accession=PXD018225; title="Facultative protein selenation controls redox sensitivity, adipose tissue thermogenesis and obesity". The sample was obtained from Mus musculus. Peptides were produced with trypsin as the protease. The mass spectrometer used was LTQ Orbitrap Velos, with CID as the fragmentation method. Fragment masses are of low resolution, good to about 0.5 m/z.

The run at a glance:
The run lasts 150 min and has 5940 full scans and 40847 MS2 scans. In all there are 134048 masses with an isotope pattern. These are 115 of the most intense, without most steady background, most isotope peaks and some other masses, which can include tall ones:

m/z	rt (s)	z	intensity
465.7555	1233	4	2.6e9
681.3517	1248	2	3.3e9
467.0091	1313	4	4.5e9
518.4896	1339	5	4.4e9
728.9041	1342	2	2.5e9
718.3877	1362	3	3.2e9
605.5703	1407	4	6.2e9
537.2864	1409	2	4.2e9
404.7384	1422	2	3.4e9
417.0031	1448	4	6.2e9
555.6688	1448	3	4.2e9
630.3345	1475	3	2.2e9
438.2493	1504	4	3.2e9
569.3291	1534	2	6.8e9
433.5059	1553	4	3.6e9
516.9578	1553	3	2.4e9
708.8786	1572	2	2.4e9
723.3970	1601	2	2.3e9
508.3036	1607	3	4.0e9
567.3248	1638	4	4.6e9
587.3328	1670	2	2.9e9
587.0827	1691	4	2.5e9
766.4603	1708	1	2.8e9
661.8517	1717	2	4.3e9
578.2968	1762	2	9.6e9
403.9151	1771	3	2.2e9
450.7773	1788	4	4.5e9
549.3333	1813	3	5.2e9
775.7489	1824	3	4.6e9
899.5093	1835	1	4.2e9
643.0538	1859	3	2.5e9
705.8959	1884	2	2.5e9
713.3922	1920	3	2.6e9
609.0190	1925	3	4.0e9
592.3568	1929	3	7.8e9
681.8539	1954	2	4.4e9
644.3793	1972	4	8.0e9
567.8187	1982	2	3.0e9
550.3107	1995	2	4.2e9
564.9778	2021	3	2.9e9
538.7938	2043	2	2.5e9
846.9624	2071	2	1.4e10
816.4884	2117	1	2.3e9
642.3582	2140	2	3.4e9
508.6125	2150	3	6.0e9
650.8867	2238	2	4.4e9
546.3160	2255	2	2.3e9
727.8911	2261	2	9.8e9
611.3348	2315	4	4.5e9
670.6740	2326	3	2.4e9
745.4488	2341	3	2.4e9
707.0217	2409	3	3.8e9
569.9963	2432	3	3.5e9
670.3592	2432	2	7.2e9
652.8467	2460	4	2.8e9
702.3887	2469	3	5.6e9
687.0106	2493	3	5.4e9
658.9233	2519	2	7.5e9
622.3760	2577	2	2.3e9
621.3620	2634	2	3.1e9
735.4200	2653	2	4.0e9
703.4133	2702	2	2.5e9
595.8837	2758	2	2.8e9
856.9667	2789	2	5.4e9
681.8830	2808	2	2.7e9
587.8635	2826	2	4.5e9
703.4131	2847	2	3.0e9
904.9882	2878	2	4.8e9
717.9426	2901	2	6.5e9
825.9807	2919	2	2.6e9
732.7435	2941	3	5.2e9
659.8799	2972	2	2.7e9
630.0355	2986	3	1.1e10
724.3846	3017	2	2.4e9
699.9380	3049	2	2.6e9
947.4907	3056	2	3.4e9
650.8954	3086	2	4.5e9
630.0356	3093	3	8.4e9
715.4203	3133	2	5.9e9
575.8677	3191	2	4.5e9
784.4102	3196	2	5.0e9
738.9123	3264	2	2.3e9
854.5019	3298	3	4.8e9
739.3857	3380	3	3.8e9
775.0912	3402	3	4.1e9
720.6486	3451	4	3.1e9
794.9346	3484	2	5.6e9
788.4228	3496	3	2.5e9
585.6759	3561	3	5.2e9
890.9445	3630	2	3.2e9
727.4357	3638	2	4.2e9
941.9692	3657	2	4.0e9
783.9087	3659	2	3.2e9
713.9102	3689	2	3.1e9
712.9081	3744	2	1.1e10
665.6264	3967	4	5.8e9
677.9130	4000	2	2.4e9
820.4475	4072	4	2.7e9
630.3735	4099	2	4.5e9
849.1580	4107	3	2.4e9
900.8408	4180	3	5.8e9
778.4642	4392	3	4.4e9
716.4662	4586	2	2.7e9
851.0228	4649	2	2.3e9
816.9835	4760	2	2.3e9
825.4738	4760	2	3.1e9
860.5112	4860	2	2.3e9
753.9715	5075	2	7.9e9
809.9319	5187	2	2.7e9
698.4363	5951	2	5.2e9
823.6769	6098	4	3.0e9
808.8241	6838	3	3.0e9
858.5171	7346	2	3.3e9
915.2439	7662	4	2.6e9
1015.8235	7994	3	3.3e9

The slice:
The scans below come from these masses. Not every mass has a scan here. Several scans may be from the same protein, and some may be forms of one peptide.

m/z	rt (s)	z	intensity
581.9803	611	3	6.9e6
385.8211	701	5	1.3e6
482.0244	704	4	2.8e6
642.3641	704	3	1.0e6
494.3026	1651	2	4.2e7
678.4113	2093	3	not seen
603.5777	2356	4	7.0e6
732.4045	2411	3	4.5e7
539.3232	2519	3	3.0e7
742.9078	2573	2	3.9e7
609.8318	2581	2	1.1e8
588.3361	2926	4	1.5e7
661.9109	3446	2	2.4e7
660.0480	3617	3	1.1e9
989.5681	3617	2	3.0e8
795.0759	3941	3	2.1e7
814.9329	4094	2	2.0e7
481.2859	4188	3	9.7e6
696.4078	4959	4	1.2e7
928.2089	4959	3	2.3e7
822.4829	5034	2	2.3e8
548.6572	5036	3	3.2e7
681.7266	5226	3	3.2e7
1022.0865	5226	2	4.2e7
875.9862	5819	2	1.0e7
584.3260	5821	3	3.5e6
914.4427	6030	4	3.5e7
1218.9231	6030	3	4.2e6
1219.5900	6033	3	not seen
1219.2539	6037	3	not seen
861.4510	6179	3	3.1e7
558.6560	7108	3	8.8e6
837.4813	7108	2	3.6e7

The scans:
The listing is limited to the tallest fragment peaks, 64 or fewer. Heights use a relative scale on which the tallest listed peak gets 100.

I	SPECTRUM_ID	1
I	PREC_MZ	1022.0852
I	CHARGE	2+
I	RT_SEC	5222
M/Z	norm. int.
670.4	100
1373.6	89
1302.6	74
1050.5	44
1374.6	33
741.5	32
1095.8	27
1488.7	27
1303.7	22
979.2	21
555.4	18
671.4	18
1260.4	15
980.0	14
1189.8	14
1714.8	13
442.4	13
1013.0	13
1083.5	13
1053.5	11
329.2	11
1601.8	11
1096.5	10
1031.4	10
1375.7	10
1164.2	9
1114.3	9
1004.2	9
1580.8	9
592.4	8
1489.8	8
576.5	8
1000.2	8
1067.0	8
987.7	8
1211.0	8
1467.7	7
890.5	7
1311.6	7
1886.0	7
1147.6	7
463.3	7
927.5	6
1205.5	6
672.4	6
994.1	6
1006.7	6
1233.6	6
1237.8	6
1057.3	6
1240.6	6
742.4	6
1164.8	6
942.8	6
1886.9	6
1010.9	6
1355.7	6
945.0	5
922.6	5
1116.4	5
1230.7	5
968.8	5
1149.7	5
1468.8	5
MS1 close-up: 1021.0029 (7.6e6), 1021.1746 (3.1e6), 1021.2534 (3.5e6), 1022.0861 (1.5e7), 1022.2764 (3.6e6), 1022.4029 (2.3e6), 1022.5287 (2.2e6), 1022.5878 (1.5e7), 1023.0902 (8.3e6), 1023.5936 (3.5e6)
Candidate sequences:
- [TMT6plex]-VLLDAPC[Nethylmaleimide]SGTGVISK[TMT6plex] - 99%
Protein: 28S rRNA (cytosine-C(5))-methyltransferase (Nop2, Q922K7)
Peaks accounted for: [(329.2, "b1"), (442.4, "b2"), (463.3, "y2"), (555.4, "b3"), (576.5, "y3"), (670.4, "b4"), (671.4, "b4 13C"), (741.5, "b5"), (742.4, "b5 13C"), (890.5, "y7"), (1013.0, "precursor-H2O^2"), (1205.5, "y9"), (1302.6, "y10"), (1303.7, "y10 13C"), (1311.6, "b10"), (1355.7, "y11-H2O"), (1373.6, "y11"), (1374.6, "y11 13C"), (1467.7, "b12"), (1468.8, "b12 13C"), (1488.7, "y12"), (1489.8, "y12 13C"), (1580.8, "b13"), (1601.8, "y13"), (1714.8, "y14")]

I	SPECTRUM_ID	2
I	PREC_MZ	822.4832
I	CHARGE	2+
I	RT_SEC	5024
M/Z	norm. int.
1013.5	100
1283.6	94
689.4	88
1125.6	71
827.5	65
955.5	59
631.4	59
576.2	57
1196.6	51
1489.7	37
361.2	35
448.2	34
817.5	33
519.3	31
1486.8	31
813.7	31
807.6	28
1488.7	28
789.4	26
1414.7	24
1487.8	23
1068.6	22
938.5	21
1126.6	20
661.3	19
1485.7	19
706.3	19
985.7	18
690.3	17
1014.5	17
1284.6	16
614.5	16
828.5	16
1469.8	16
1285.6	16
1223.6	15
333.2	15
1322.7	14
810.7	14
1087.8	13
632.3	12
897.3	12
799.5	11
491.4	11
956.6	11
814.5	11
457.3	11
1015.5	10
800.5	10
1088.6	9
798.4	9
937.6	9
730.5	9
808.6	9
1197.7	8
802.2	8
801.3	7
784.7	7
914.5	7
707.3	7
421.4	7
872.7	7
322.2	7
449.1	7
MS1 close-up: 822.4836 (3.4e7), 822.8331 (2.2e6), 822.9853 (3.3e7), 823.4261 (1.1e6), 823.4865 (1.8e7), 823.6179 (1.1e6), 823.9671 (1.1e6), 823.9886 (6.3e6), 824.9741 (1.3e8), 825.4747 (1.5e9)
Candidate sequences:
- [TMT6plex]-MSAGLQPVPIVFR - 99%
Protein: Pyruvate dehydrogenase E1 component subunit beta, mitochondrial (Pdhb, Q9D051)
Peaks accounted for: [(322.2, "y2"), (333.2, "a1"), (361.2, "b1"), (421.4, "y3"), (448.2, "b2"), (449.1, "b2 13C"), (491.4, "a3"), (519.3, "b3"), (576.2, "b4"), (631.4, "y5"), (632.3, "y5 13C"), (661.3, "a5"), (689.4, "b5"), (690.3, "b5 13C"), (730.5, "y6"), (789.4, "a6"), (813.7, "precursor-H2O^2"), (817.5, "b6"), (827.5, "y7"), (828.5, "y7 13C"), (914.5, "b7"), (938.5, "y8-NH3"), (955.5, "y8"), (956.6, "y8 13C"), (1013.5, "b8"), (1014.5, "b8 13C"), (1068.6, "y9"), (1125.6, "y10"), (1126.6, "y10 13C"), (1196.6, "y11"), (1197.7, "y11 13C"), (1223.6, "b10"), (1283.6, "y12"), (1284.6, "y12 13C"), (1322.7, "b11"), (1469.8, "b12")]

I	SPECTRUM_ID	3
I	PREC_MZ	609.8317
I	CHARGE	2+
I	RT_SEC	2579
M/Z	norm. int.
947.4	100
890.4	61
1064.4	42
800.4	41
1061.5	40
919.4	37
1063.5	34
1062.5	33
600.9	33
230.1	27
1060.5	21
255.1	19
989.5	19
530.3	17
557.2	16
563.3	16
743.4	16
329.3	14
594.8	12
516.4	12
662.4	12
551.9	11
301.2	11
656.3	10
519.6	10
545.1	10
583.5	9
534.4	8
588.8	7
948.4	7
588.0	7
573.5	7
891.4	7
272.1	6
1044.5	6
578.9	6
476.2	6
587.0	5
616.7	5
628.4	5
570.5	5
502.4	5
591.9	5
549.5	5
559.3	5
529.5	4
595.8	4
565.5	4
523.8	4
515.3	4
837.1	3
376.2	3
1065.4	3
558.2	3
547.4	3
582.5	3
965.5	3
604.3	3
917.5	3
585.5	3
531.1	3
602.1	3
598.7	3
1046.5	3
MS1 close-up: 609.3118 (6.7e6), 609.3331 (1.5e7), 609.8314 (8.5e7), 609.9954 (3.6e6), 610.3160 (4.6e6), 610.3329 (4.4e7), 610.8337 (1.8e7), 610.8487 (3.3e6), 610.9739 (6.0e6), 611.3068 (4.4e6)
Candidate sequences:
- [TMT6plex]-VC[Nethylmaleimide]VSGFPR - 99%
Protein: Hyccin 2 (Hycc2, Q8C729)
Peaks accounted for: [(255.1, "y2-NH3"), (272.1, "y2"), (301.2, "a1"), (329.3, "b1"), (476.2, "y4"), (557.2, "b2"), (558.2, "b2 13C"), (563.3, "y5"), (600.9, "precursor-H2O^2"), (628.4, "a3"), (656.3, "b3"), (662.4, "y6"), (743.4, "b4"), (800.4, "b5"), (890.4, "y7"), (891.4, "y7 13C"), (947.4, "b6"), (948.4, "b6 13C"), (1044.5, "b7")]

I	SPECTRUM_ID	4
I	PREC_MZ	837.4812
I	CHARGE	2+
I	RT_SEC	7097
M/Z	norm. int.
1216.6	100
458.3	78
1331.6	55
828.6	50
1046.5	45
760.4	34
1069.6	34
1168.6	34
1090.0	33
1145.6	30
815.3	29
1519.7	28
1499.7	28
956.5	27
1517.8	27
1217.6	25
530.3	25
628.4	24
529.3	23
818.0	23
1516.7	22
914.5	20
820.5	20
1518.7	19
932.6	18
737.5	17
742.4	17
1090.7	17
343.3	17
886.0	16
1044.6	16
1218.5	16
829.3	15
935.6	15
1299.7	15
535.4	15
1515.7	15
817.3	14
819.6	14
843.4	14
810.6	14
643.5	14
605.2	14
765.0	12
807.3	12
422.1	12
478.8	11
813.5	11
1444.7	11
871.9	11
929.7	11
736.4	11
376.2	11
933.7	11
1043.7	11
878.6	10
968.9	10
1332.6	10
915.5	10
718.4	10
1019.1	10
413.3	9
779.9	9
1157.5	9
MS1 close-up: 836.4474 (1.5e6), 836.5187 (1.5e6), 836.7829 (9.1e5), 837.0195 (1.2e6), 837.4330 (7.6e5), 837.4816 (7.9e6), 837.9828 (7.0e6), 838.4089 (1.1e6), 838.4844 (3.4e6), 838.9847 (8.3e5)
Candidate sequences:
- [TMT6plex]-LDAVNTLLVMAER - 99%
Protein: Myoferlin (Myof, Q69ZN7)
Peaks accounted for: [(343.3, "b1"), (458.3, "b2"), (529.3, "b3"), (605.2, "y5"), (628.4, "b4"), (718.4, "y6"), (742.4, "b5"), (828.6, "precursor-H2O^2"), (843.4, "b6"), (932.6, "y8"), (933.7, "y8 13C"), (956.5, "b7"), (1046.5, "y9"), (1069.6, "b8"), (1145.6, "y10"), (1168.6, "b9"), (1216.6, "y11"), (1217.6, "y11 13C"), (1299.7, "b10"), (1331.6, "y12"), (1332.6, "y12 13C"), (1499.7, "b12")]

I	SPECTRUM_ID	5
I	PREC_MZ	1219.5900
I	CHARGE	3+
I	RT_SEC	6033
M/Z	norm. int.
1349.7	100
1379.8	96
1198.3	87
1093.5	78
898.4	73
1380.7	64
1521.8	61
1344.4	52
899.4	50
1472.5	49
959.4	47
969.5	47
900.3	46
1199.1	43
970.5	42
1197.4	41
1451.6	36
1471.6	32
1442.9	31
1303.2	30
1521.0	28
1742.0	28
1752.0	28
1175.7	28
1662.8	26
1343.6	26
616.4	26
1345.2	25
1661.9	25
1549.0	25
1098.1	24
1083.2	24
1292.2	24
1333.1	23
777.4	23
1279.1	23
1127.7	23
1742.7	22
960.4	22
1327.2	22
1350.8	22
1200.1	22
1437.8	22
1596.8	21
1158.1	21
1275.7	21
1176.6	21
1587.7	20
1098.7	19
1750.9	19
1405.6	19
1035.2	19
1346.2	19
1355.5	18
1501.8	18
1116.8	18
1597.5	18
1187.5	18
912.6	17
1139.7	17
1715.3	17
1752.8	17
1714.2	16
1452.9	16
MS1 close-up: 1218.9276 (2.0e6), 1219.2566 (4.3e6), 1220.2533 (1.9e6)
Candidate sequences:
- [TMT6plex]-SFTSMDAPVMIMN[Deamidated]GK[TMT6plex]DEMHDVEDELAQR selected as M+1 - 45%
- [TMT6plex]-SFTSMDAPVMIMNGK[TMT6plex]DEMHDVEDELAQR selected as M+2 - 35%
Protein: Gamma-adducin (Add3, Q9QYB5), if the peptide is right
Fragments explained for the leading candidate: [(616.4, "y5"), (898.4, "b6"), (899.4, "b6 13C"), (959.4, "y8"), (960.4, "y8 13C"), (969.5, "b7"), (1093.5, "b16^2"), (1344.4, "y21^2"), (1379.8, "y22^2"), (1471.6, "y12"), (1521.0, "b23^2"), (1596.8, "y26^2")]

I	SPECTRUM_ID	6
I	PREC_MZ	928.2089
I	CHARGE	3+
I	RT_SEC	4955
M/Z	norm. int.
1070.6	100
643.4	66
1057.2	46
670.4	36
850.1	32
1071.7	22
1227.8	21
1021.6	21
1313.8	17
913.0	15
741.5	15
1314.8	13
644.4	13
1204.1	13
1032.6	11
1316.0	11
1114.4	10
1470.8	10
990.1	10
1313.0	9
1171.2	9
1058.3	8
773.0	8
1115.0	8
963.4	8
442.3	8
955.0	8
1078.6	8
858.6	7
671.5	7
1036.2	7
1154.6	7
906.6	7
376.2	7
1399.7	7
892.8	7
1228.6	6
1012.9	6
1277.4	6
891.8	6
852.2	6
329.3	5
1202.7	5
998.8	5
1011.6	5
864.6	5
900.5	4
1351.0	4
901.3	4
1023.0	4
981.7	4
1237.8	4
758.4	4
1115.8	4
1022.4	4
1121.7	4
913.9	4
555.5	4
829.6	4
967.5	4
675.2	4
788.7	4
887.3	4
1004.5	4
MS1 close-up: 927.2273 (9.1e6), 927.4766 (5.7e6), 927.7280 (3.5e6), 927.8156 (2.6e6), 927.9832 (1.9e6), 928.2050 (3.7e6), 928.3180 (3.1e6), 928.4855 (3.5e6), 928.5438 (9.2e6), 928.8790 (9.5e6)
Relative to scan 1, this peptide measures about 739.45 Da heavier. The peaks in common include scan 1's b1, b2, b3, b4 and b5. Moved by the same mass: that scan's y2 to 1202.7 (y7 here).
Candidate sequences:
- [TMT6plex]-VLLDAPC[Nethylmaleimide]SGTGVISK[TMT6plex]DPAVK[TMT6plex] - 99%
Protein: 28S rRNA (cytosine-C(5))-methyltransferase (Nop2, Q922K7)
Peaks accounted for: [(329.3, "b1"), (376.2, "y1"), (442.3, "b2"), (555.5, "b3"), (643.4, "y4"), (644.4, "y4 13C"), (670.4, "b4"), (671.5, "b4 13C"), (741.5, "b5"), (758.4, "y5"), (850.1, "y13-H2O^2"), (1021.6, "y15^2"), (1057.2, "y16^2"), (1070.6, "b16^2"), (1114.4, "y17^2"), (1154.6, "b18^2"), (1171.2, "y18^2"), (1202.7, "y7"), (1204.1, "b19^2"), (1227.8, "y19^2")]

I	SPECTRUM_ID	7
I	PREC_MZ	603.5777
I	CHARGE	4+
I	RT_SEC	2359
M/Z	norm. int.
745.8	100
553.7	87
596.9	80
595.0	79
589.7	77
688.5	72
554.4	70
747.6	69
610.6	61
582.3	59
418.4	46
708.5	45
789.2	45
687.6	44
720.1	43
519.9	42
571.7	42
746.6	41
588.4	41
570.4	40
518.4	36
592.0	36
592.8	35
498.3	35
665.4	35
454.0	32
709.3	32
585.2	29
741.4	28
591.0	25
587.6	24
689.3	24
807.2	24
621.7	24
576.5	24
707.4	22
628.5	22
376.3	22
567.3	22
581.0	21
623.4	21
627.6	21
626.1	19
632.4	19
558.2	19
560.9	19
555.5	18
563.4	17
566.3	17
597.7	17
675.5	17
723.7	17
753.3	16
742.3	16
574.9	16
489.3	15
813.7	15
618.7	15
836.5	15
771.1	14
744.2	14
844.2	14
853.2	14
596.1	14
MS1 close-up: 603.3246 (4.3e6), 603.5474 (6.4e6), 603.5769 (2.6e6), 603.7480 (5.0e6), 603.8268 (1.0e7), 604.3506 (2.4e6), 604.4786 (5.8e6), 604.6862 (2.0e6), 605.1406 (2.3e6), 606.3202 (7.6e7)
Candidate sequences:
- [TMT6plex]-AVAVHQAEALPGPSLDQWHR - 99%
Protein: ADP-ribosylation factor-like protein 6-interacting protein 4 (Arl6ip4, Q9JM93)
Peaks accounted for: [(418.4, "b6^2"), (498.3, "y3"), (518.4, "b8^2"), (570.4, "b4"), (596.9, "y10^2"), (610.6, "b10^2"), (687.6, "b12^2"), (707.4, "b5"), (741.4, "y5"), (742.3, "y5 13C"), (753.3, "y13^2"), (789.2, "y14^2"), (853.2, "y15^2")]

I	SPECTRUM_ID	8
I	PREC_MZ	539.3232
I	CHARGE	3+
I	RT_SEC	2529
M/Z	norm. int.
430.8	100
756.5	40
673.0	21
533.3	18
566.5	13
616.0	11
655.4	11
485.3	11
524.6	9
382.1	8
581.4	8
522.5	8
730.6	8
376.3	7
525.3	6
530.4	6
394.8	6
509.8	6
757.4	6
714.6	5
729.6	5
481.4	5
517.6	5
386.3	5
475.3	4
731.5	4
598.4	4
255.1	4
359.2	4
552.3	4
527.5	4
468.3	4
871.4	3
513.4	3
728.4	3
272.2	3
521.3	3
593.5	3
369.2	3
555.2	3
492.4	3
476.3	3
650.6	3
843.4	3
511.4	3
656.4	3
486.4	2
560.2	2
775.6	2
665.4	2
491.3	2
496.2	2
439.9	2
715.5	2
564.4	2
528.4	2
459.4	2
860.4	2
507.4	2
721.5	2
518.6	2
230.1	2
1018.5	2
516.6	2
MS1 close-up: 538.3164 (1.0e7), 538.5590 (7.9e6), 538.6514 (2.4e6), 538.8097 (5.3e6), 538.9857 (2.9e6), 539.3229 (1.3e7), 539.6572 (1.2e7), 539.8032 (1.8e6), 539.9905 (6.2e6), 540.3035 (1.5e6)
Candidate sequences:
- [TMT6plex]-RVLFDTGLVNPR - 99%
Protein: Nidogen-1 (Nid1, P10493)
Peaks accounted for: [(255.1, "y2-NH3"), (272.2, "y2"), (369.2, "y3-NH3"), (430.8, "b5^2"), (481.4, "b6^2"), (485.3, "y4 or b2"), (533.3, "precursor-H2O^3"), (566.5, "y10^2 or b8^2"), (616.0, "y11^2 or b9^2"), (655.4, "y6"), (656.4, "y6 13C"), (673.0, "b10^2"), (728.4, "b4-NH3"), (756.5, "y7"), (757.4, "y7 13C"), (871.4, "y8")]

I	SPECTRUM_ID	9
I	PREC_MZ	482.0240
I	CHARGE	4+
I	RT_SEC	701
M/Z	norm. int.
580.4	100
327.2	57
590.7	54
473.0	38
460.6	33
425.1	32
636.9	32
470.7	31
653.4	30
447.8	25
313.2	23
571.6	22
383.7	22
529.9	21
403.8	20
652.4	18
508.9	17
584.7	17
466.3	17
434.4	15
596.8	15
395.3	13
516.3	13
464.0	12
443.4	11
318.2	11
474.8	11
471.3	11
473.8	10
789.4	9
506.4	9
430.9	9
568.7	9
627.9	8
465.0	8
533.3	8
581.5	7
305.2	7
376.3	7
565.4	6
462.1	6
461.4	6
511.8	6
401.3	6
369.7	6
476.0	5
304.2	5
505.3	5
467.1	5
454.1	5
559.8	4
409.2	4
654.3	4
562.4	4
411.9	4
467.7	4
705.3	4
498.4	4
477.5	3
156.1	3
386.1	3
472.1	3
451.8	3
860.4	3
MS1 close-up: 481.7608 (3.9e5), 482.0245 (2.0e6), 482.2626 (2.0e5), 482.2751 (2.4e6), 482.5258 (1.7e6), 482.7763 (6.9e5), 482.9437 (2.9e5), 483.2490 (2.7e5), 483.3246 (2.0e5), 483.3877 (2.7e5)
Candidate sequences:
- [TMT6plex]-QGTHITVVAHSRPVGH - 99%
Protein: Pyruvate dehydrogenase E1 component subunit beta, mitochondrial (Pdhb, Q9D051)
Peaks accounted for: [(156.1, "y1"), (327.2, "b4^2 or y6^2"), (383.7, "b5^2"), (395.3, "y7^2"), (409.2, "y4"), (425.1, "y12^3"), (430.9, "y8^2"), (434.4, "b6^2"), (470.7, "y13^3"), (506.4, "b12^3"), (516.3, "b3"), (529.9, "y10^2"), (565.4, "y5"), (568.7, "b9^2"), (580.4, "y11^2"), (590.7, "b15^3"), (636.9, "y12^2"), (652.4, "y6"), (653.4, "b4"), (654.3, "b4 13C"), (789.4, "y7"), (860.4, "y8")]

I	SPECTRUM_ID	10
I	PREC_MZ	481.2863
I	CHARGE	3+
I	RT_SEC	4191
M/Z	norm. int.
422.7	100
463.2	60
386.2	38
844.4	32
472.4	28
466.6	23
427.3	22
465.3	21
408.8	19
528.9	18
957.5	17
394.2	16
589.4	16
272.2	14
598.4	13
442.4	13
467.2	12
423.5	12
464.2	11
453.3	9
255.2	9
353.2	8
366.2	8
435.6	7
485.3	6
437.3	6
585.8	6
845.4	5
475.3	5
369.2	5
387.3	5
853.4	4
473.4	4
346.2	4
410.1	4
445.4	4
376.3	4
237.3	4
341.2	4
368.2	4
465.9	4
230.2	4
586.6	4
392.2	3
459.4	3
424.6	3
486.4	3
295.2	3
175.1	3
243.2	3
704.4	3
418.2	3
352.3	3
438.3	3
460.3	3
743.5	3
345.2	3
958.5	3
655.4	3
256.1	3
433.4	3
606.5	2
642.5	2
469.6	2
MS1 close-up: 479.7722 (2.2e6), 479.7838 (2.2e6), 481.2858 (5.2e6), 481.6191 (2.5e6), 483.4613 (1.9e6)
Compared with scan 8, the neutral mass is about 174.11 Da lighter. The peaks in common include scan 8's y2 and y6. Shifted by that mass, divided by the ion's charge: that scan's b6^2 to 394.2 (b5^2 here).
Candidate sequences:
- [TMT6plex]-VLFD[Dehydrated]TGLVNPR - 55%
- [TMT6plex]-VLFDT[Dehydrated]GLVNPR - 35%
Protein: Nidogen-1 (Nid1, P10493)
Fragments explained for the leading candidate: [(175.1, "y1"), (243.2, "y4^2"), (255.2, "y2-NH3"), (272.2, "y2"), (368.2, "y3-H2O"), (369.2, "y3-NH3"), (386.2, "y3"), (387.3, "y3 13C"), (394.2, "b5^2"), (422.7, "b6^2"), (427.3, "y8^2"), (442.4, "b2"), (467.2, "y4-H2O"), (485.3, "y4"), (528.9, "b8^2"), (589.4, "b3"), (598.4, "y5"), (655.4, "y6"), (844.4, "b6"), (845.4, "b6 13C"), (853.4, "y8"), (957.5, "b7"), (958.5, "b7 13C")]

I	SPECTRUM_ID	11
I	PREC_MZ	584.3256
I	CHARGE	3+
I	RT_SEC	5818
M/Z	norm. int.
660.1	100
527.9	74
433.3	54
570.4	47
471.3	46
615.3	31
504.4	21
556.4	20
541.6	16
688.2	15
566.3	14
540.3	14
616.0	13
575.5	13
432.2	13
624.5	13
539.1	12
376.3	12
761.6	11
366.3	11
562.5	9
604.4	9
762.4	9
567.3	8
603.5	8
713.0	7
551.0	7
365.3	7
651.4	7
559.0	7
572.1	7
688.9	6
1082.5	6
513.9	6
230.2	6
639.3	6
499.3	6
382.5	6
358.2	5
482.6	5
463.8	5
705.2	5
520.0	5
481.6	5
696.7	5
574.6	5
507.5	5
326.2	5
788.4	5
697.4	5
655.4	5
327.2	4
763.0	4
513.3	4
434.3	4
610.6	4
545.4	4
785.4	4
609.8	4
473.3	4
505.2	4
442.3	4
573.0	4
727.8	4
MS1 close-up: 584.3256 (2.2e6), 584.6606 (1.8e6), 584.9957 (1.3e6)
Candidate sequences:
- NLVDPFVEVSFAGK[TMT6plex] - 90%
Protein: Myoferlin (Myof, Q69ZN7) (or a close relative)
Peaks accounted for: [(358.2, "y1-H2O"), (376.3, "y1"), (433.3, "y2"), (434.3, "y2 13C"), (442.3, "b4"), (504.4, "y3"), (505.2, "y3 13C"), (507.5, "b9^2"), (539.1, "b5"), (551.0, "b10^2"), (615.3, "b11-H2O^2"), (624.5, "b11^2"), (651.4, "y4"), (655.4, "y10^2"), (660.1, "b12^2"), (688.2, "b13^2"), (713.0, "y11^2"), (785.4, "b7")]

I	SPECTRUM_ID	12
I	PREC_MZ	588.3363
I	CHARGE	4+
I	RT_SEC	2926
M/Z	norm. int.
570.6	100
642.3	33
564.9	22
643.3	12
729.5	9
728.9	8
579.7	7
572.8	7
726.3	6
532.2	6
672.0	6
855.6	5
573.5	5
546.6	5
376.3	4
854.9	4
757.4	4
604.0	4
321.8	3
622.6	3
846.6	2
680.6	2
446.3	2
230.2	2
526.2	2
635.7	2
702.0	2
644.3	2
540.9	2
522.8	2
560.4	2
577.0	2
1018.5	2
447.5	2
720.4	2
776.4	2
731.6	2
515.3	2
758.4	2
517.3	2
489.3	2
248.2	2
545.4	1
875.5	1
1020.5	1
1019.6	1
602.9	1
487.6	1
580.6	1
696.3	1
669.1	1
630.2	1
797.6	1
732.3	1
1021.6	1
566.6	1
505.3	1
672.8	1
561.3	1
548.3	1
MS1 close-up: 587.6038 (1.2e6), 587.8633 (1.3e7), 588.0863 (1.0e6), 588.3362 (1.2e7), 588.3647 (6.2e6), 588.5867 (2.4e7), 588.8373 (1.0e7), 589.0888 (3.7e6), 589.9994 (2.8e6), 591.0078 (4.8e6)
Candidate sequences: no confident match

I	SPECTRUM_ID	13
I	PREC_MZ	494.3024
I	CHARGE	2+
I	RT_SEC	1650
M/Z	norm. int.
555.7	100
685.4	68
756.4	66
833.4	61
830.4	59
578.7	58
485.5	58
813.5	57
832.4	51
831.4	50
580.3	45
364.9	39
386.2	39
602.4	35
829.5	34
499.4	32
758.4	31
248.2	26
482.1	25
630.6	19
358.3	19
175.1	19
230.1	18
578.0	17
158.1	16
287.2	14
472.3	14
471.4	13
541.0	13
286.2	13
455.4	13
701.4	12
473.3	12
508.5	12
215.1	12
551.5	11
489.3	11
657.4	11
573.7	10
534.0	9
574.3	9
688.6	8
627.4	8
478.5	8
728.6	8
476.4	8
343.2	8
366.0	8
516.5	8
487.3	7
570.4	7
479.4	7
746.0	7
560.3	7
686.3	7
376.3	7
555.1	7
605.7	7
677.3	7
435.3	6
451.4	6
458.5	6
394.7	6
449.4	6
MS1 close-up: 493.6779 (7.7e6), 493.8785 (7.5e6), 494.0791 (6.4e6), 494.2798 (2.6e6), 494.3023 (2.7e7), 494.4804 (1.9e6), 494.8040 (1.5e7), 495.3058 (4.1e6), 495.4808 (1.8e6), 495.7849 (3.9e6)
Candidate sequences:
- [TMT6plex]-GVLWAGR - 99%
Protein: Peroxisomal membrane protein 11C (Pex11g, Q6P6M5)
Peaks accounted for: [(158.1, "y1-NH3"), (175.1, "y1"), (215.1, "y2-NH3"), (286.2, "y3-NH3"), (287.2, "b1"), (358.3, "a2"), (386.2, "b2"), (471.4, "a3"), (485.5, "precursor-H2O^2"), (489.3, "y4"), (499.4, "b3"), (602.4, "y5"), (657.4, "a4"), (685.4, "b4"), (686.3, "b4 13C"), (701.4, "y6"), (728.6, "a5"), (756.4, "b5"), (813.5, "b6")]

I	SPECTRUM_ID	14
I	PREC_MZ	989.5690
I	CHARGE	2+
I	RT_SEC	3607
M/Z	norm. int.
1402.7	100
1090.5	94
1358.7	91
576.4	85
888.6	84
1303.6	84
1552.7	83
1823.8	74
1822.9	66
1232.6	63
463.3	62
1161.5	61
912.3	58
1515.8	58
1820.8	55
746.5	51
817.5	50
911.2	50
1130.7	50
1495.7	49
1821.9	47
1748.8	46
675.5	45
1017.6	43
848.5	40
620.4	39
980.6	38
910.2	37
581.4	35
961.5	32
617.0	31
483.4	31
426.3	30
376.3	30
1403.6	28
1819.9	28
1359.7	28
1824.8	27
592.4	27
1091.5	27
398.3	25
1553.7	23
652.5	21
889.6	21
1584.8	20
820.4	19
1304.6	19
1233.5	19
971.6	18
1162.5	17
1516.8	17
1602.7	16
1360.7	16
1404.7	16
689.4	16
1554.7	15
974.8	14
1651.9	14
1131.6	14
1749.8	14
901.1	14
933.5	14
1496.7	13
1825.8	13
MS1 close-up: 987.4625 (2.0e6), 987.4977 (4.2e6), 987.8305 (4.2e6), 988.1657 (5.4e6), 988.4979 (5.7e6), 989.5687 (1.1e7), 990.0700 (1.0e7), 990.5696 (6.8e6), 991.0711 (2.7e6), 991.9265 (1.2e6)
Candidate sequences:
- [TMT6plex]-PVGHC[Nethylmaleimide]LEAAAVLSK[TMT6plex] - 99%
Protein: Pyruvate dehydrogenase E1 component subunit beta, mitochondrial (Pdhb, Q9D051)
Peaks accounted for: [(376.3, "y1"), (398.3, "a2"), (426.3, "b2"), (463.3, "y2"), (483.4, "b3"), (576.4, "y3"), (581.4, "b8^2"), (592.4, "a4"), (617.0, "b9^2"), (620.4, "b4"), (652.5, "b10^2"), (675.5, "y4"), (746.5, "y5"), (817.5, "y6"), (820.4, "a5"), (848.5, "b5"), (888.6, "y7"), (889.6, "y7 13C"), (933.5, "a6"), (961.5, "b6"), (980.6, "precursor-H2O^2"), (1017.6, "y8"), (1090.5, "b7"), (1091.5, "b7 13C"), (1130.7, "y9"), (1131.6, "y9 13C"), (1161.5, "b8"), (1162.5, "b8 13C"), (1232.6, "b9"), (1233.5, "b9 13C"), (1303.6, "b10"), (1304.6, "b10 13C"), (1358.7, "y10"), (1359.7, "y10 13C"), (1402.7, "b11"), (1403.6, "b11 13C"), (1495.7, "y11"), (1496.7, "y11 13C"), (1515.8, "b12"), (1516.8, "b12 13C"), (1552.7, "y12"), (1553.7, "y12 13C"), (1584.8, "b13-H2O"), (1602.7, "b13"), (1651.9, "y13")]

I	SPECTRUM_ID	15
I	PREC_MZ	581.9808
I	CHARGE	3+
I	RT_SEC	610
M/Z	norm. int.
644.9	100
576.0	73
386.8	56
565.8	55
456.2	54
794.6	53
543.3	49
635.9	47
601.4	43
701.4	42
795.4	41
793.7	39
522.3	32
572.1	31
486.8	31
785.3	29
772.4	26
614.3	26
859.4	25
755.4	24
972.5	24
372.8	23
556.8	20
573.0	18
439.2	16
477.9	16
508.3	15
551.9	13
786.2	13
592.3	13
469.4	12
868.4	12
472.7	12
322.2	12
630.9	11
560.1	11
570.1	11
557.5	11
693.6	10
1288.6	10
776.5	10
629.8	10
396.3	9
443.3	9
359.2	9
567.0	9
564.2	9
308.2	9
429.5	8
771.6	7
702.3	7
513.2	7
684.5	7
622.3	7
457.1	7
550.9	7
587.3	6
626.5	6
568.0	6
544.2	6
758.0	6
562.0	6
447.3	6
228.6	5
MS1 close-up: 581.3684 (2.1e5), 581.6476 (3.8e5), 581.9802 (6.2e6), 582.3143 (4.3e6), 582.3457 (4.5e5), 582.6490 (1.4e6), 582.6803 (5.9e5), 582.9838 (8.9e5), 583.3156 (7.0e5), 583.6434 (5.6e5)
Candidate sequences:
- [TMT6plex]-QREELSASASPPSR - 99%
Protein: Glycerol kinase 5 (Gk5, Q8BX05)
Peaks accounted for: [(228.6, "y4^2"), (322.2, "b3^2"), (359.2, "y3"), (386.8, "y8^2 or b4^2"), (439.2, "y4-NH3"), (443.3, "b5^2"), (456.2, "y4"), (457.1, "y4 13C"), (477.9, "y10-H2O^2 or b6-H2O^2"), (486.8, "y10^2 or b6^2"), (522.3, "b7^2"), (543.3, "y5"), (544.2, "y5 13C"), (556.8, "b8-H2O^2"), (565.8, "b8^2"), (576.0, "precursor-H2O^3"), (592.3, "b9-H2O^2"), (601.4, "b9^2"), (614.3, "y6"), (635.9, "b10-H2O^2"), (644.9, "b10^2"), (684.5, "b11-H2O^2"), (693.6, "b11^2"), (701.4, "y7"), (702.3, "y7 13C"), (755.4, "b4-NH3 or y8-NH3"), (772.4, "y8 or b4"), (776.5, "b13-H2O^2"), (785.3, "b13^2"), (859.4, "y9"), (868.4, "b5-NH3"), (972.5, "y10 or b6"), (1288.6, "b10")]

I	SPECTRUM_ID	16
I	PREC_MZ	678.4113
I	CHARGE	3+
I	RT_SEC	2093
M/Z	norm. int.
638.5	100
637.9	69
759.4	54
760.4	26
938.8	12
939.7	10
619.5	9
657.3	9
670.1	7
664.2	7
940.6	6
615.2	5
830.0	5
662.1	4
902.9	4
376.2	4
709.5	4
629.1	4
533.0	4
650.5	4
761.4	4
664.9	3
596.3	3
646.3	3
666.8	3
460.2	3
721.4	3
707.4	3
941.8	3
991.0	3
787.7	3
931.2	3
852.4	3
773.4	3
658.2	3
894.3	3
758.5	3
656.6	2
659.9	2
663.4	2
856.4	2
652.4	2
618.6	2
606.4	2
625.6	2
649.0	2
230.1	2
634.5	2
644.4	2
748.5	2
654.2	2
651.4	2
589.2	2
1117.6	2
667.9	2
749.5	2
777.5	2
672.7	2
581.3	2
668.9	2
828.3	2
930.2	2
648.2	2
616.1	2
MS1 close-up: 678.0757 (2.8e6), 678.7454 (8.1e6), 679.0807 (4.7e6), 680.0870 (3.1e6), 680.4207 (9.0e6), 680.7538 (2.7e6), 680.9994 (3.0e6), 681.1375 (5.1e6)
Candidate sequences:
- [TMT6plex]-TELADPIK[TMT6plex]TTEK[TMT6plex] - 98%
Protein: Dehydrogenase/reductase SDR family member 9 (Dhrs9, Q58NB6)
Peaks accounted for: [(376.2, "y1"), (460.2, "b2"), (606.4, "y3"), (637.9, "y7^2"), (707.4, "y4"), (759.4, "b5"), (760.4, "b5 13C"), (787.7, "y10^2"), (856.4, "b6")]

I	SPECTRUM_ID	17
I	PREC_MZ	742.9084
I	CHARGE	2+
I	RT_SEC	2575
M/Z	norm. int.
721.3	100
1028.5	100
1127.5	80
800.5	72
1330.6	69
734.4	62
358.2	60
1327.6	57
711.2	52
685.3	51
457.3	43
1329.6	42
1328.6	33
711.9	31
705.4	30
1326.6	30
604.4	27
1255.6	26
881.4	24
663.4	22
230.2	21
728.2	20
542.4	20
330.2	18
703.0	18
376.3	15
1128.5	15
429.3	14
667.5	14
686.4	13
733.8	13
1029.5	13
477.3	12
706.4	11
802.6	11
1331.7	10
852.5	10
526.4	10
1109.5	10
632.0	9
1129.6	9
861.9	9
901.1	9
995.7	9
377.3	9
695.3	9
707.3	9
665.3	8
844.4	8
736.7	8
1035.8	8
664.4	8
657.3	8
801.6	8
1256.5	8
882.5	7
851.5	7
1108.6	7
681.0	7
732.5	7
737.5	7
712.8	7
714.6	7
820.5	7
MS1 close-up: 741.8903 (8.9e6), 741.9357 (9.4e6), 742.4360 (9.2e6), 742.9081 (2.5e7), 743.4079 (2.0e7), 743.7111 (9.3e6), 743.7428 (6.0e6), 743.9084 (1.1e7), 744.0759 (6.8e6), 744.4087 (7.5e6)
Candidate sequences:
- [TMT6plex]-QVC[Nethylmaleimide]PVC[Nethylmaleimide]K[TMT6plex] - 99%
Protein: E3 ubiquitin-protein ligase RNF185 (Rnf185, Q91YT2)
Peaks accounted for: [(330.2, "a1"), (358.2, "b1"), (376.3, "y1"), (429.3, "a2"), (457.3, "b2"), (604.4, "y2"), (657.3, "a3"), (685.3, "b3"), (733.8, "precursor-H2O^2"), (800.5, "y4"), (801.6, "y4 13C"), (881.4, "b5"), (882.5, "b5 13C"), (1028.5, "y5"), (1029.5, "y5 13C"), (1109.5, "b6"), (1127.5, "y6"), (1128.5, "y6 13C")]

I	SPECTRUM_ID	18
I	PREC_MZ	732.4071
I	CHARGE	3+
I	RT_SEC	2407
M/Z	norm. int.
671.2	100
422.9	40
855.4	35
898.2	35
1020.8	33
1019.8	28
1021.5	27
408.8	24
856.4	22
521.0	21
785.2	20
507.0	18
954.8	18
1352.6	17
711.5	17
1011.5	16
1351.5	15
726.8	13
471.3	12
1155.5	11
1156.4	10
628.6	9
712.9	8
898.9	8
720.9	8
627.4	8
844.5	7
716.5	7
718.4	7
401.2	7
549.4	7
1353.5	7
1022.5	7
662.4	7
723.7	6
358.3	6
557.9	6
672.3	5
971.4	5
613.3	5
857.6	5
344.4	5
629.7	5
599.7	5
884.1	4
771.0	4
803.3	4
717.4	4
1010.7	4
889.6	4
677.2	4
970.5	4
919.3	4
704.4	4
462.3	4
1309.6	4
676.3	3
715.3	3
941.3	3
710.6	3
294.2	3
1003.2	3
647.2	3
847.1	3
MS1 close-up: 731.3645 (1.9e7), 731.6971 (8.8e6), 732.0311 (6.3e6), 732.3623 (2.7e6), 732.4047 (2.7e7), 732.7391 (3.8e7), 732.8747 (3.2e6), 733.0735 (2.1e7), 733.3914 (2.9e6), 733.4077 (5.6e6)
Candidate sequences:
- [TMT6plex]-K[TMT6plex]QEPVGQDC[Nethylmaleimide]PELLR - 99%
Protein: Mixed lineage kinase domain-like protein (Mlkl, Q9D2Y4)
Peaks accounted for: [(294.2, "b1^2"), (358.3, "b2^2"), (401.2, "y3"), (422.9, "b3^2"), (471.3, "b4^2"), (521.0, "b5^2"), (549.4, "b6^2"), (613.3, "b7^2"), (627.4, "y5"), (671.2, "b8^2"), (676.3, "y11^2"), (715.3, "b2"), (726.8, "precursor-H2O^3"), (785.2, "b9^2"), (844.5, "b3"), (855.4, "y6"), (856.4, "y6 13C"), (898.2, "b11^2"), (954.8, "b12^2"), (970.5, "y7"), (1155.5, "y9"), (1156.4, "y9 13C"), (1351.5, "y11")]

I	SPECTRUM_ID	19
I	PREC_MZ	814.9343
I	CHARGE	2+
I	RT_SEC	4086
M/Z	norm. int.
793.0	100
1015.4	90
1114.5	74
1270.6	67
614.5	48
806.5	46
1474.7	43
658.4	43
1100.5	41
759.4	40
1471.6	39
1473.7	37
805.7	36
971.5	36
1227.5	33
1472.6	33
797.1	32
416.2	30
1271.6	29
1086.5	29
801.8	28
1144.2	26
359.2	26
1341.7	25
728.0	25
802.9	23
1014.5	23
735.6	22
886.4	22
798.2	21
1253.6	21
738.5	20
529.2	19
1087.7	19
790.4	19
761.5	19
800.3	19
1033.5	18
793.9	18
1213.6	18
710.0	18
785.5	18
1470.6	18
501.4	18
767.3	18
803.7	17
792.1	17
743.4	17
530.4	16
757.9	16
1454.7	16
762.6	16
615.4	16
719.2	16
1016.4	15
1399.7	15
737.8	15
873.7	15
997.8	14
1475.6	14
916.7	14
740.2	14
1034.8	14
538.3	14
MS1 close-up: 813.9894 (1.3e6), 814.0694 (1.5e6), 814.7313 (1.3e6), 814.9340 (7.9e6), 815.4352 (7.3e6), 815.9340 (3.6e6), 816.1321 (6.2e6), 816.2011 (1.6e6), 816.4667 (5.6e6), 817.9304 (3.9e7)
Candidate sequences:
- [TMT6plex]-EGIEC[Nethylmaleimide]EVINLR - 99%
Protein: Pyruvate dehydrogenase E1 component subunit beta, mitochondrial (Pdhb, Q9D051)
Peaks accounted for: [(359.2, "b1"), (416.2, "b2"), (501.4, "a3"), (529.2, "b3"), (614.5, "y5"), (615.4, "y5 13C"), (658.4, "b4"), (743.4, "y6"), (805.7, "precursor-H2O^2"), (886.4, "b5"), (971.5, "y7"), (1015.4, "b6"), (1016.4, "b6 13C"), (1086.5, "a7"), (1100.5, "y8"), (1114.5, "b7"), (1213.6, "y9"), (1227.5, "b8"), (1253.6, "y10-NH3"), (1270.6, "y10"), (1271.6, "y10 13C"), (1341.7, "b9"), (1454.7, "b10")]

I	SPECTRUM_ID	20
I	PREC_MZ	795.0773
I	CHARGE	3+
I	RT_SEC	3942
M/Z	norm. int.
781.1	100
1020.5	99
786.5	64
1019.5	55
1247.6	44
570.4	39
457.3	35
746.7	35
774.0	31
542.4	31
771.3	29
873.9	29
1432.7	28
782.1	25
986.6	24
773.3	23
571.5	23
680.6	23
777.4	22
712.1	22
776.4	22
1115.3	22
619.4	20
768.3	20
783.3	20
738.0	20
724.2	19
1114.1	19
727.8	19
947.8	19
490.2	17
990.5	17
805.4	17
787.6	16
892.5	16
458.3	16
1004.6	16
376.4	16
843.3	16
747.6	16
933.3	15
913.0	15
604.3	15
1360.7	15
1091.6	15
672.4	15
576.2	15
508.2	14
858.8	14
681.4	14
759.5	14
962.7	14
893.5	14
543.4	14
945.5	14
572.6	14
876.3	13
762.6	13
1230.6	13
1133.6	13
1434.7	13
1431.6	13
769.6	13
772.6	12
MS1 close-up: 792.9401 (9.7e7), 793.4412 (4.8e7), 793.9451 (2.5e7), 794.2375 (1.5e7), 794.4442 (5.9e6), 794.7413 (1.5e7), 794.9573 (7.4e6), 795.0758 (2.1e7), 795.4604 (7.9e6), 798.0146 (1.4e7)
Candidate sequences: not identified

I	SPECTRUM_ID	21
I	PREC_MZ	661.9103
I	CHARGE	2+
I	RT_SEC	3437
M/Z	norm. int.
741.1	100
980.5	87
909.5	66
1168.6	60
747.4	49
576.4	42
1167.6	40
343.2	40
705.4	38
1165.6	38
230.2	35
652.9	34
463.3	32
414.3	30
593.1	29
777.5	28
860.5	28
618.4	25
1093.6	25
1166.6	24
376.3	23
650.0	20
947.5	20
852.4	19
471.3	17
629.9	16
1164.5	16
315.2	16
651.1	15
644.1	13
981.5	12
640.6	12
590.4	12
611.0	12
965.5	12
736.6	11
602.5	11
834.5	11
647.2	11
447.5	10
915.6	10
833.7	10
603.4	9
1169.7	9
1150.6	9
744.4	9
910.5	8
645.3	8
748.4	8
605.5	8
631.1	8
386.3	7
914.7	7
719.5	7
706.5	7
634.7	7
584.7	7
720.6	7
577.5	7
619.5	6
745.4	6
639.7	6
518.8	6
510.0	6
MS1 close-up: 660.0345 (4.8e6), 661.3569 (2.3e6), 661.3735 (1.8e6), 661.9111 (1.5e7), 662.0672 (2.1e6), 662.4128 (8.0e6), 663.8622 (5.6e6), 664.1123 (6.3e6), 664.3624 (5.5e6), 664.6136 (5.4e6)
Candidate sequences:
- [TMT6plex]-LAGFELSK[TMT6plex] - 99%
Protein: Mixed lineage kinase domain-like protein (Mlkl, Q9D2Y4)
Peaks accounted for: [(315.2, "a1"), (343.2, "b1"), (376.3, "y1"), (386.3, "a2"), (414.3, "b2"), (463.3, "y2"), (471.3, "b3"), (576.4, "y3"), (577.5, "y3 13C"), (590.4, "a4"), (618.4, "b4"), (619.5, "b4 13C"), (652.9, "precursor-H2O^2"), (705.4, "y4"), (706.5, "y4 13C"), (719.5, "a5"), (747.4, "b5"), (748.4, "b5 13C"), (834.5, "y5-H2O"), (852.4, "y5"), (860.5, "b6"), (909.5, "y6"), (910.5, "y6 13C"), (947.5, "b7"), (980.5, "y7"), (981.5, "y7 13C")]

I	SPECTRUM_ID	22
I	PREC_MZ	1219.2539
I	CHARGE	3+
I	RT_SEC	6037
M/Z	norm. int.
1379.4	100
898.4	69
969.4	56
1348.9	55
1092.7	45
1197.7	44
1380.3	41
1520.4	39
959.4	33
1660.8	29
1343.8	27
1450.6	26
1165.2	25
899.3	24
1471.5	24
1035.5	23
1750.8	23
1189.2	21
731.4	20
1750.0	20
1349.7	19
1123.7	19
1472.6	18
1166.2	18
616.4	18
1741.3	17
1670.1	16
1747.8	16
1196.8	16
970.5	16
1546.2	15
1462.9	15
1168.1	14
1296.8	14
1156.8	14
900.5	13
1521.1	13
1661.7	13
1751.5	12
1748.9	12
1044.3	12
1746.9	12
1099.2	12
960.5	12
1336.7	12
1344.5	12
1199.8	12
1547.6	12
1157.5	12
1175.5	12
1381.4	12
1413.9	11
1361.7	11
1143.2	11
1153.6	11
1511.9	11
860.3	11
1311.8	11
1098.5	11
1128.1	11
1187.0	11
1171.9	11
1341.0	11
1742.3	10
Candidate sequences:
- [TMT6plex]-SFTSMDAPVMIMNGK[TMT6plex]DEMHDVEDELAQR selected as M+1 - 55%
- [TMT6plex]-SFTSMDAPVMIMN[Deamidated]GK[TMT6plex]DEMHDVEDELAQR - 45%
Protein: Gamma-adducin (Add3, Q9QYB5)
Fragments explained for the leading candidate: [(616.4, "y5"), (731.4, "y6"), (860.3, "y7"), (898.4, "b6"), (899.3, "b6 13C"), (959.4, "y8"), (960.5, "y8 13C"), (969.4, "b7"), (970.5, "b7 13C"), (1035.5, "b15^2"), (1092.7, "b16^2"), (1123.7, "y17^2"), (1343.8, "y21^2"), (1348.9, "b20^2"), (1379.4, "y22^2"), (1462.9, "b22^2"), (1471.5, "y12"), (1472.6, "y12 13C"), (1520.4, "b23^2"), (1546.2, "y25^2"), (1660.8, "y27-H2O^2"), (1741.3, "b27^2")]

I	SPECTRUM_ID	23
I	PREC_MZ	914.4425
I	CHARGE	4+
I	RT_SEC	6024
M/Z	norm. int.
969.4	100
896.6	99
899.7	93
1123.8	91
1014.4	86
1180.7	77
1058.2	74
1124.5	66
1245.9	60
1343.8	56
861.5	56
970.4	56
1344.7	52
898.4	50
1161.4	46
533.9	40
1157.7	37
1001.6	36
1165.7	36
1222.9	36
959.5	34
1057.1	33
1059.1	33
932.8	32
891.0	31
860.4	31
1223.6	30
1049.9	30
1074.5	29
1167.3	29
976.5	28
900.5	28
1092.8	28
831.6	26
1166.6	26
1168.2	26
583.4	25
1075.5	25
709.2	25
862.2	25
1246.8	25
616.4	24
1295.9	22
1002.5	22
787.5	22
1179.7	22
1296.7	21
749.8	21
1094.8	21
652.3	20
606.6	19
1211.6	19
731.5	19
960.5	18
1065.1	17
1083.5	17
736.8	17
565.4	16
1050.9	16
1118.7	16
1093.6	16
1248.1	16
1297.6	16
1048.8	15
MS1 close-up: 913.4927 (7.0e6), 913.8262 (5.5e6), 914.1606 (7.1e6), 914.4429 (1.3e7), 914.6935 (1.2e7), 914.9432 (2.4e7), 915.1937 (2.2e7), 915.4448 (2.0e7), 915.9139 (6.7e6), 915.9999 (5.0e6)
Candidate sequences:
- [TMT6plex]-SFTSMDAPVMIMNGK[TMT6plex]DEMHDVEDELAQR - 99%
Protein: Gamma-adducin (Add3, Q9QYB5)
Peaks accounted for: [(565.4, "b3"), (606.6, "y10^2"), (616.4, "y5"), (652.3, "b4"), (731.5, "y6"), (860.4, "y7"), (898.4, "b6"), (899.7, "b20^3"), (932.8, "b21^3"), (959.5, "y8"), (960.5, "y8 13C"), (969.4, "b7"), (970.4, "b7 13C"), (1057.1, "b24^3"), (1058.2, "y16^2"), (1074.5, "y9"), (1075.5, "y9 13C"), (1092.8, "b16^2"), (1094.8, "b25^3"), (1123.8, "y17^2"), (1165.7, "b9"), (1166.6, "b9 13C"), (1211.6, "y10"), (1222.9, "b18^2"), (1245.9, "y19^2"), (1343.8, "y21^2")]

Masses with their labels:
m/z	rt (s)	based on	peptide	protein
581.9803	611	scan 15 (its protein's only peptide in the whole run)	[TMT6plex]-QREELSASASPPSR	Gk5 (rests on one peptide)
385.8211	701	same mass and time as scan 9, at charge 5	[TMT6plex]-QGTHITVVAHSRPVGH	Pdhb
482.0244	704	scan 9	[TMT6plex]-QGTHITVVAHSRPVGH	Pdhb
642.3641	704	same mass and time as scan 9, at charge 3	[TMT6plex]-QGTHITVVAHSRPVGH	Pdhb
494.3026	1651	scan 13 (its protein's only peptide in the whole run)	[TMT6plex]-GVLWAGR	Pex11g (rests on one peptide)
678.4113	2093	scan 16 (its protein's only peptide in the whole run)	[TMT6plex]-TELADPIK[TMT6plex]TTEK[TMT6plex]	Dhrs9 (rests on one peptide)
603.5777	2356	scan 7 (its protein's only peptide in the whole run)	[TMT6plex]-AVAVHQAEALPGPSLDQWHR	Arl6ip4 (rests on one peptide)
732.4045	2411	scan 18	[TMT6plex]-K[TMT6plex]QEPVGQDC[Nethylmaleimide]PELLR	Mlkl
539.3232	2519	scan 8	[TMT6plex]-RVLFDTGLVNPR	Nid1
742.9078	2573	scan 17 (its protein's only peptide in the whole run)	[TMT6plex]-QVC[Nethylmaleimide]PVC[Nethylmaleimide]K[TMT6plex]	Rnf185 (rests on one peptide)
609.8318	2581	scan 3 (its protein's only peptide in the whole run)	[TMT6plex]-VC[Nethylmaleimide]VSGFPR	Hycc2 (rests on one peptide)
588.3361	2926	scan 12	unlabelled	-
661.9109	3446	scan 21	[TMT6plex]-LAGFELSK[TMT6plex]	Mlkl
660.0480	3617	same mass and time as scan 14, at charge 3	[TMT6plex]-PVGHC[Nethylmaleimide]LEAAAVLSK[TMT6plex]	Pdhb
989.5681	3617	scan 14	[TMT6plex]-PVGHC[Nethylmaleimide]LEAAAVLSK[TMT6plex]	Pdhb
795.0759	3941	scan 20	unlabelled	-
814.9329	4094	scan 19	[TMT6plex]-EGIEC[Nethylmaleimide]EVINLR	Pdhb
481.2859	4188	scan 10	[TMT6plex]-VLFD[Dehydrated]TGLVNPR (site uncertain)	Nid1
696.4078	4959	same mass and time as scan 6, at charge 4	[TMT6plex]-VLLDAPC[Nethylmaleimide]SGTGVISK[TMT6plex]DPAVK[TMT6plex]	Nop2
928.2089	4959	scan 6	[TMT6plex]-VLLDAPC[Nethylmaleimide]SGTGVISK[TMT6plex]DPAVK[TMT6plex]	Nop2
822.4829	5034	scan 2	[TMT6plex]-MSAGLQPVPIVFR	Pdhb
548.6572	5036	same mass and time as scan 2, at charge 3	[TMT6plex]-MSAGLQPVPIVFR	Pdhb
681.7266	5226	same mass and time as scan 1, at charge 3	[TMT6plex]-VLLDAPC[Nethylmaleimide]SGTGVISK[TMT6plex]	Nop2
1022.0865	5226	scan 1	[TMT6plex]-VLLDAPC[Nethylmaleimide]SGTGVISK[TMT6plex]	Nop2
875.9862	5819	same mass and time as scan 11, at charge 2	NLVDPFVEVSFAGK[TMT6plex]	Myof (or a close relative)
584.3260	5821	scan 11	NLVDPFVEVSFAGK[TMT6plex]	Myof (or a close relative)
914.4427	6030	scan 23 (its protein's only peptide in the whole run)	[TMT6plex]-SFTSMDAPVMIMNGK[TMT6plex]DEMHDVEDELAQR	Add3 (rests on one peptide)
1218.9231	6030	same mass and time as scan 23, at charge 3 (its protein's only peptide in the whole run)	[TMT6plex]-SFTSMDAPVMIMNGK[TMT6plex]DEMHDVEDELAQR	Add3 (rests on one peptide)
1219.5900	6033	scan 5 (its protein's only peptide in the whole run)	[TMT6plex]-SFTSMDAPVMIMN[Deamidated]GK[TMT6plex]DEMHDVEDELAQR selected as M+1 (only a guess)	Add3, if the peptide is right (rests on one peptide)
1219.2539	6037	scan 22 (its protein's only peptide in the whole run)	[TMT6plex]-SFTSMDAPVMIMNGK[TMT6plex]DEMHDVEDELAQR selected as M+1 (uncertain)	Add3 (rests on one peptide)
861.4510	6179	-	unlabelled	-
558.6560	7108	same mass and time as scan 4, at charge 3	[TMT6plex]-LDAVNTLLVMAER	Myof
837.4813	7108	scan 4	[TMT6plex]-LDAVNTLLVMAER	Myof

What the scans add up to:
- Scans 1 and 6: 2 peptides of 28S rRNA (cytosine-C(5))-methyltransferase (Nop2, Q922K7). These scans cover residues 442-461 of its 793 residues.
- Scans 2, 9, 14 and 19: 4 peptides of Pyruvate dehydrogenase E1 component subunit beta, mitochondrial (Pdhb, Q9D051). These scans cover residues 133-145 and 233-269 of its 359 residues.
- Scans 4 and 11: 2 peptides of Myoferlin (Myof, Q69ZN7). These scans cover residues 393-406 and 641-653 of its 2048 residues. 1 of the peptides could also come from a close relative.
- Scans 8 and 10: 2 peptides of Nidogen-1 (Nid1, P10493). These scans cover residues 1054-1065 of its 1245 residues.
- Scans 18 and 21: 2 peptides of Mixed lineage kinase domain-like protein (Mlkl, Q9D2Y4). These scans cover residues 334-341 and 416-429 of its 472 residues.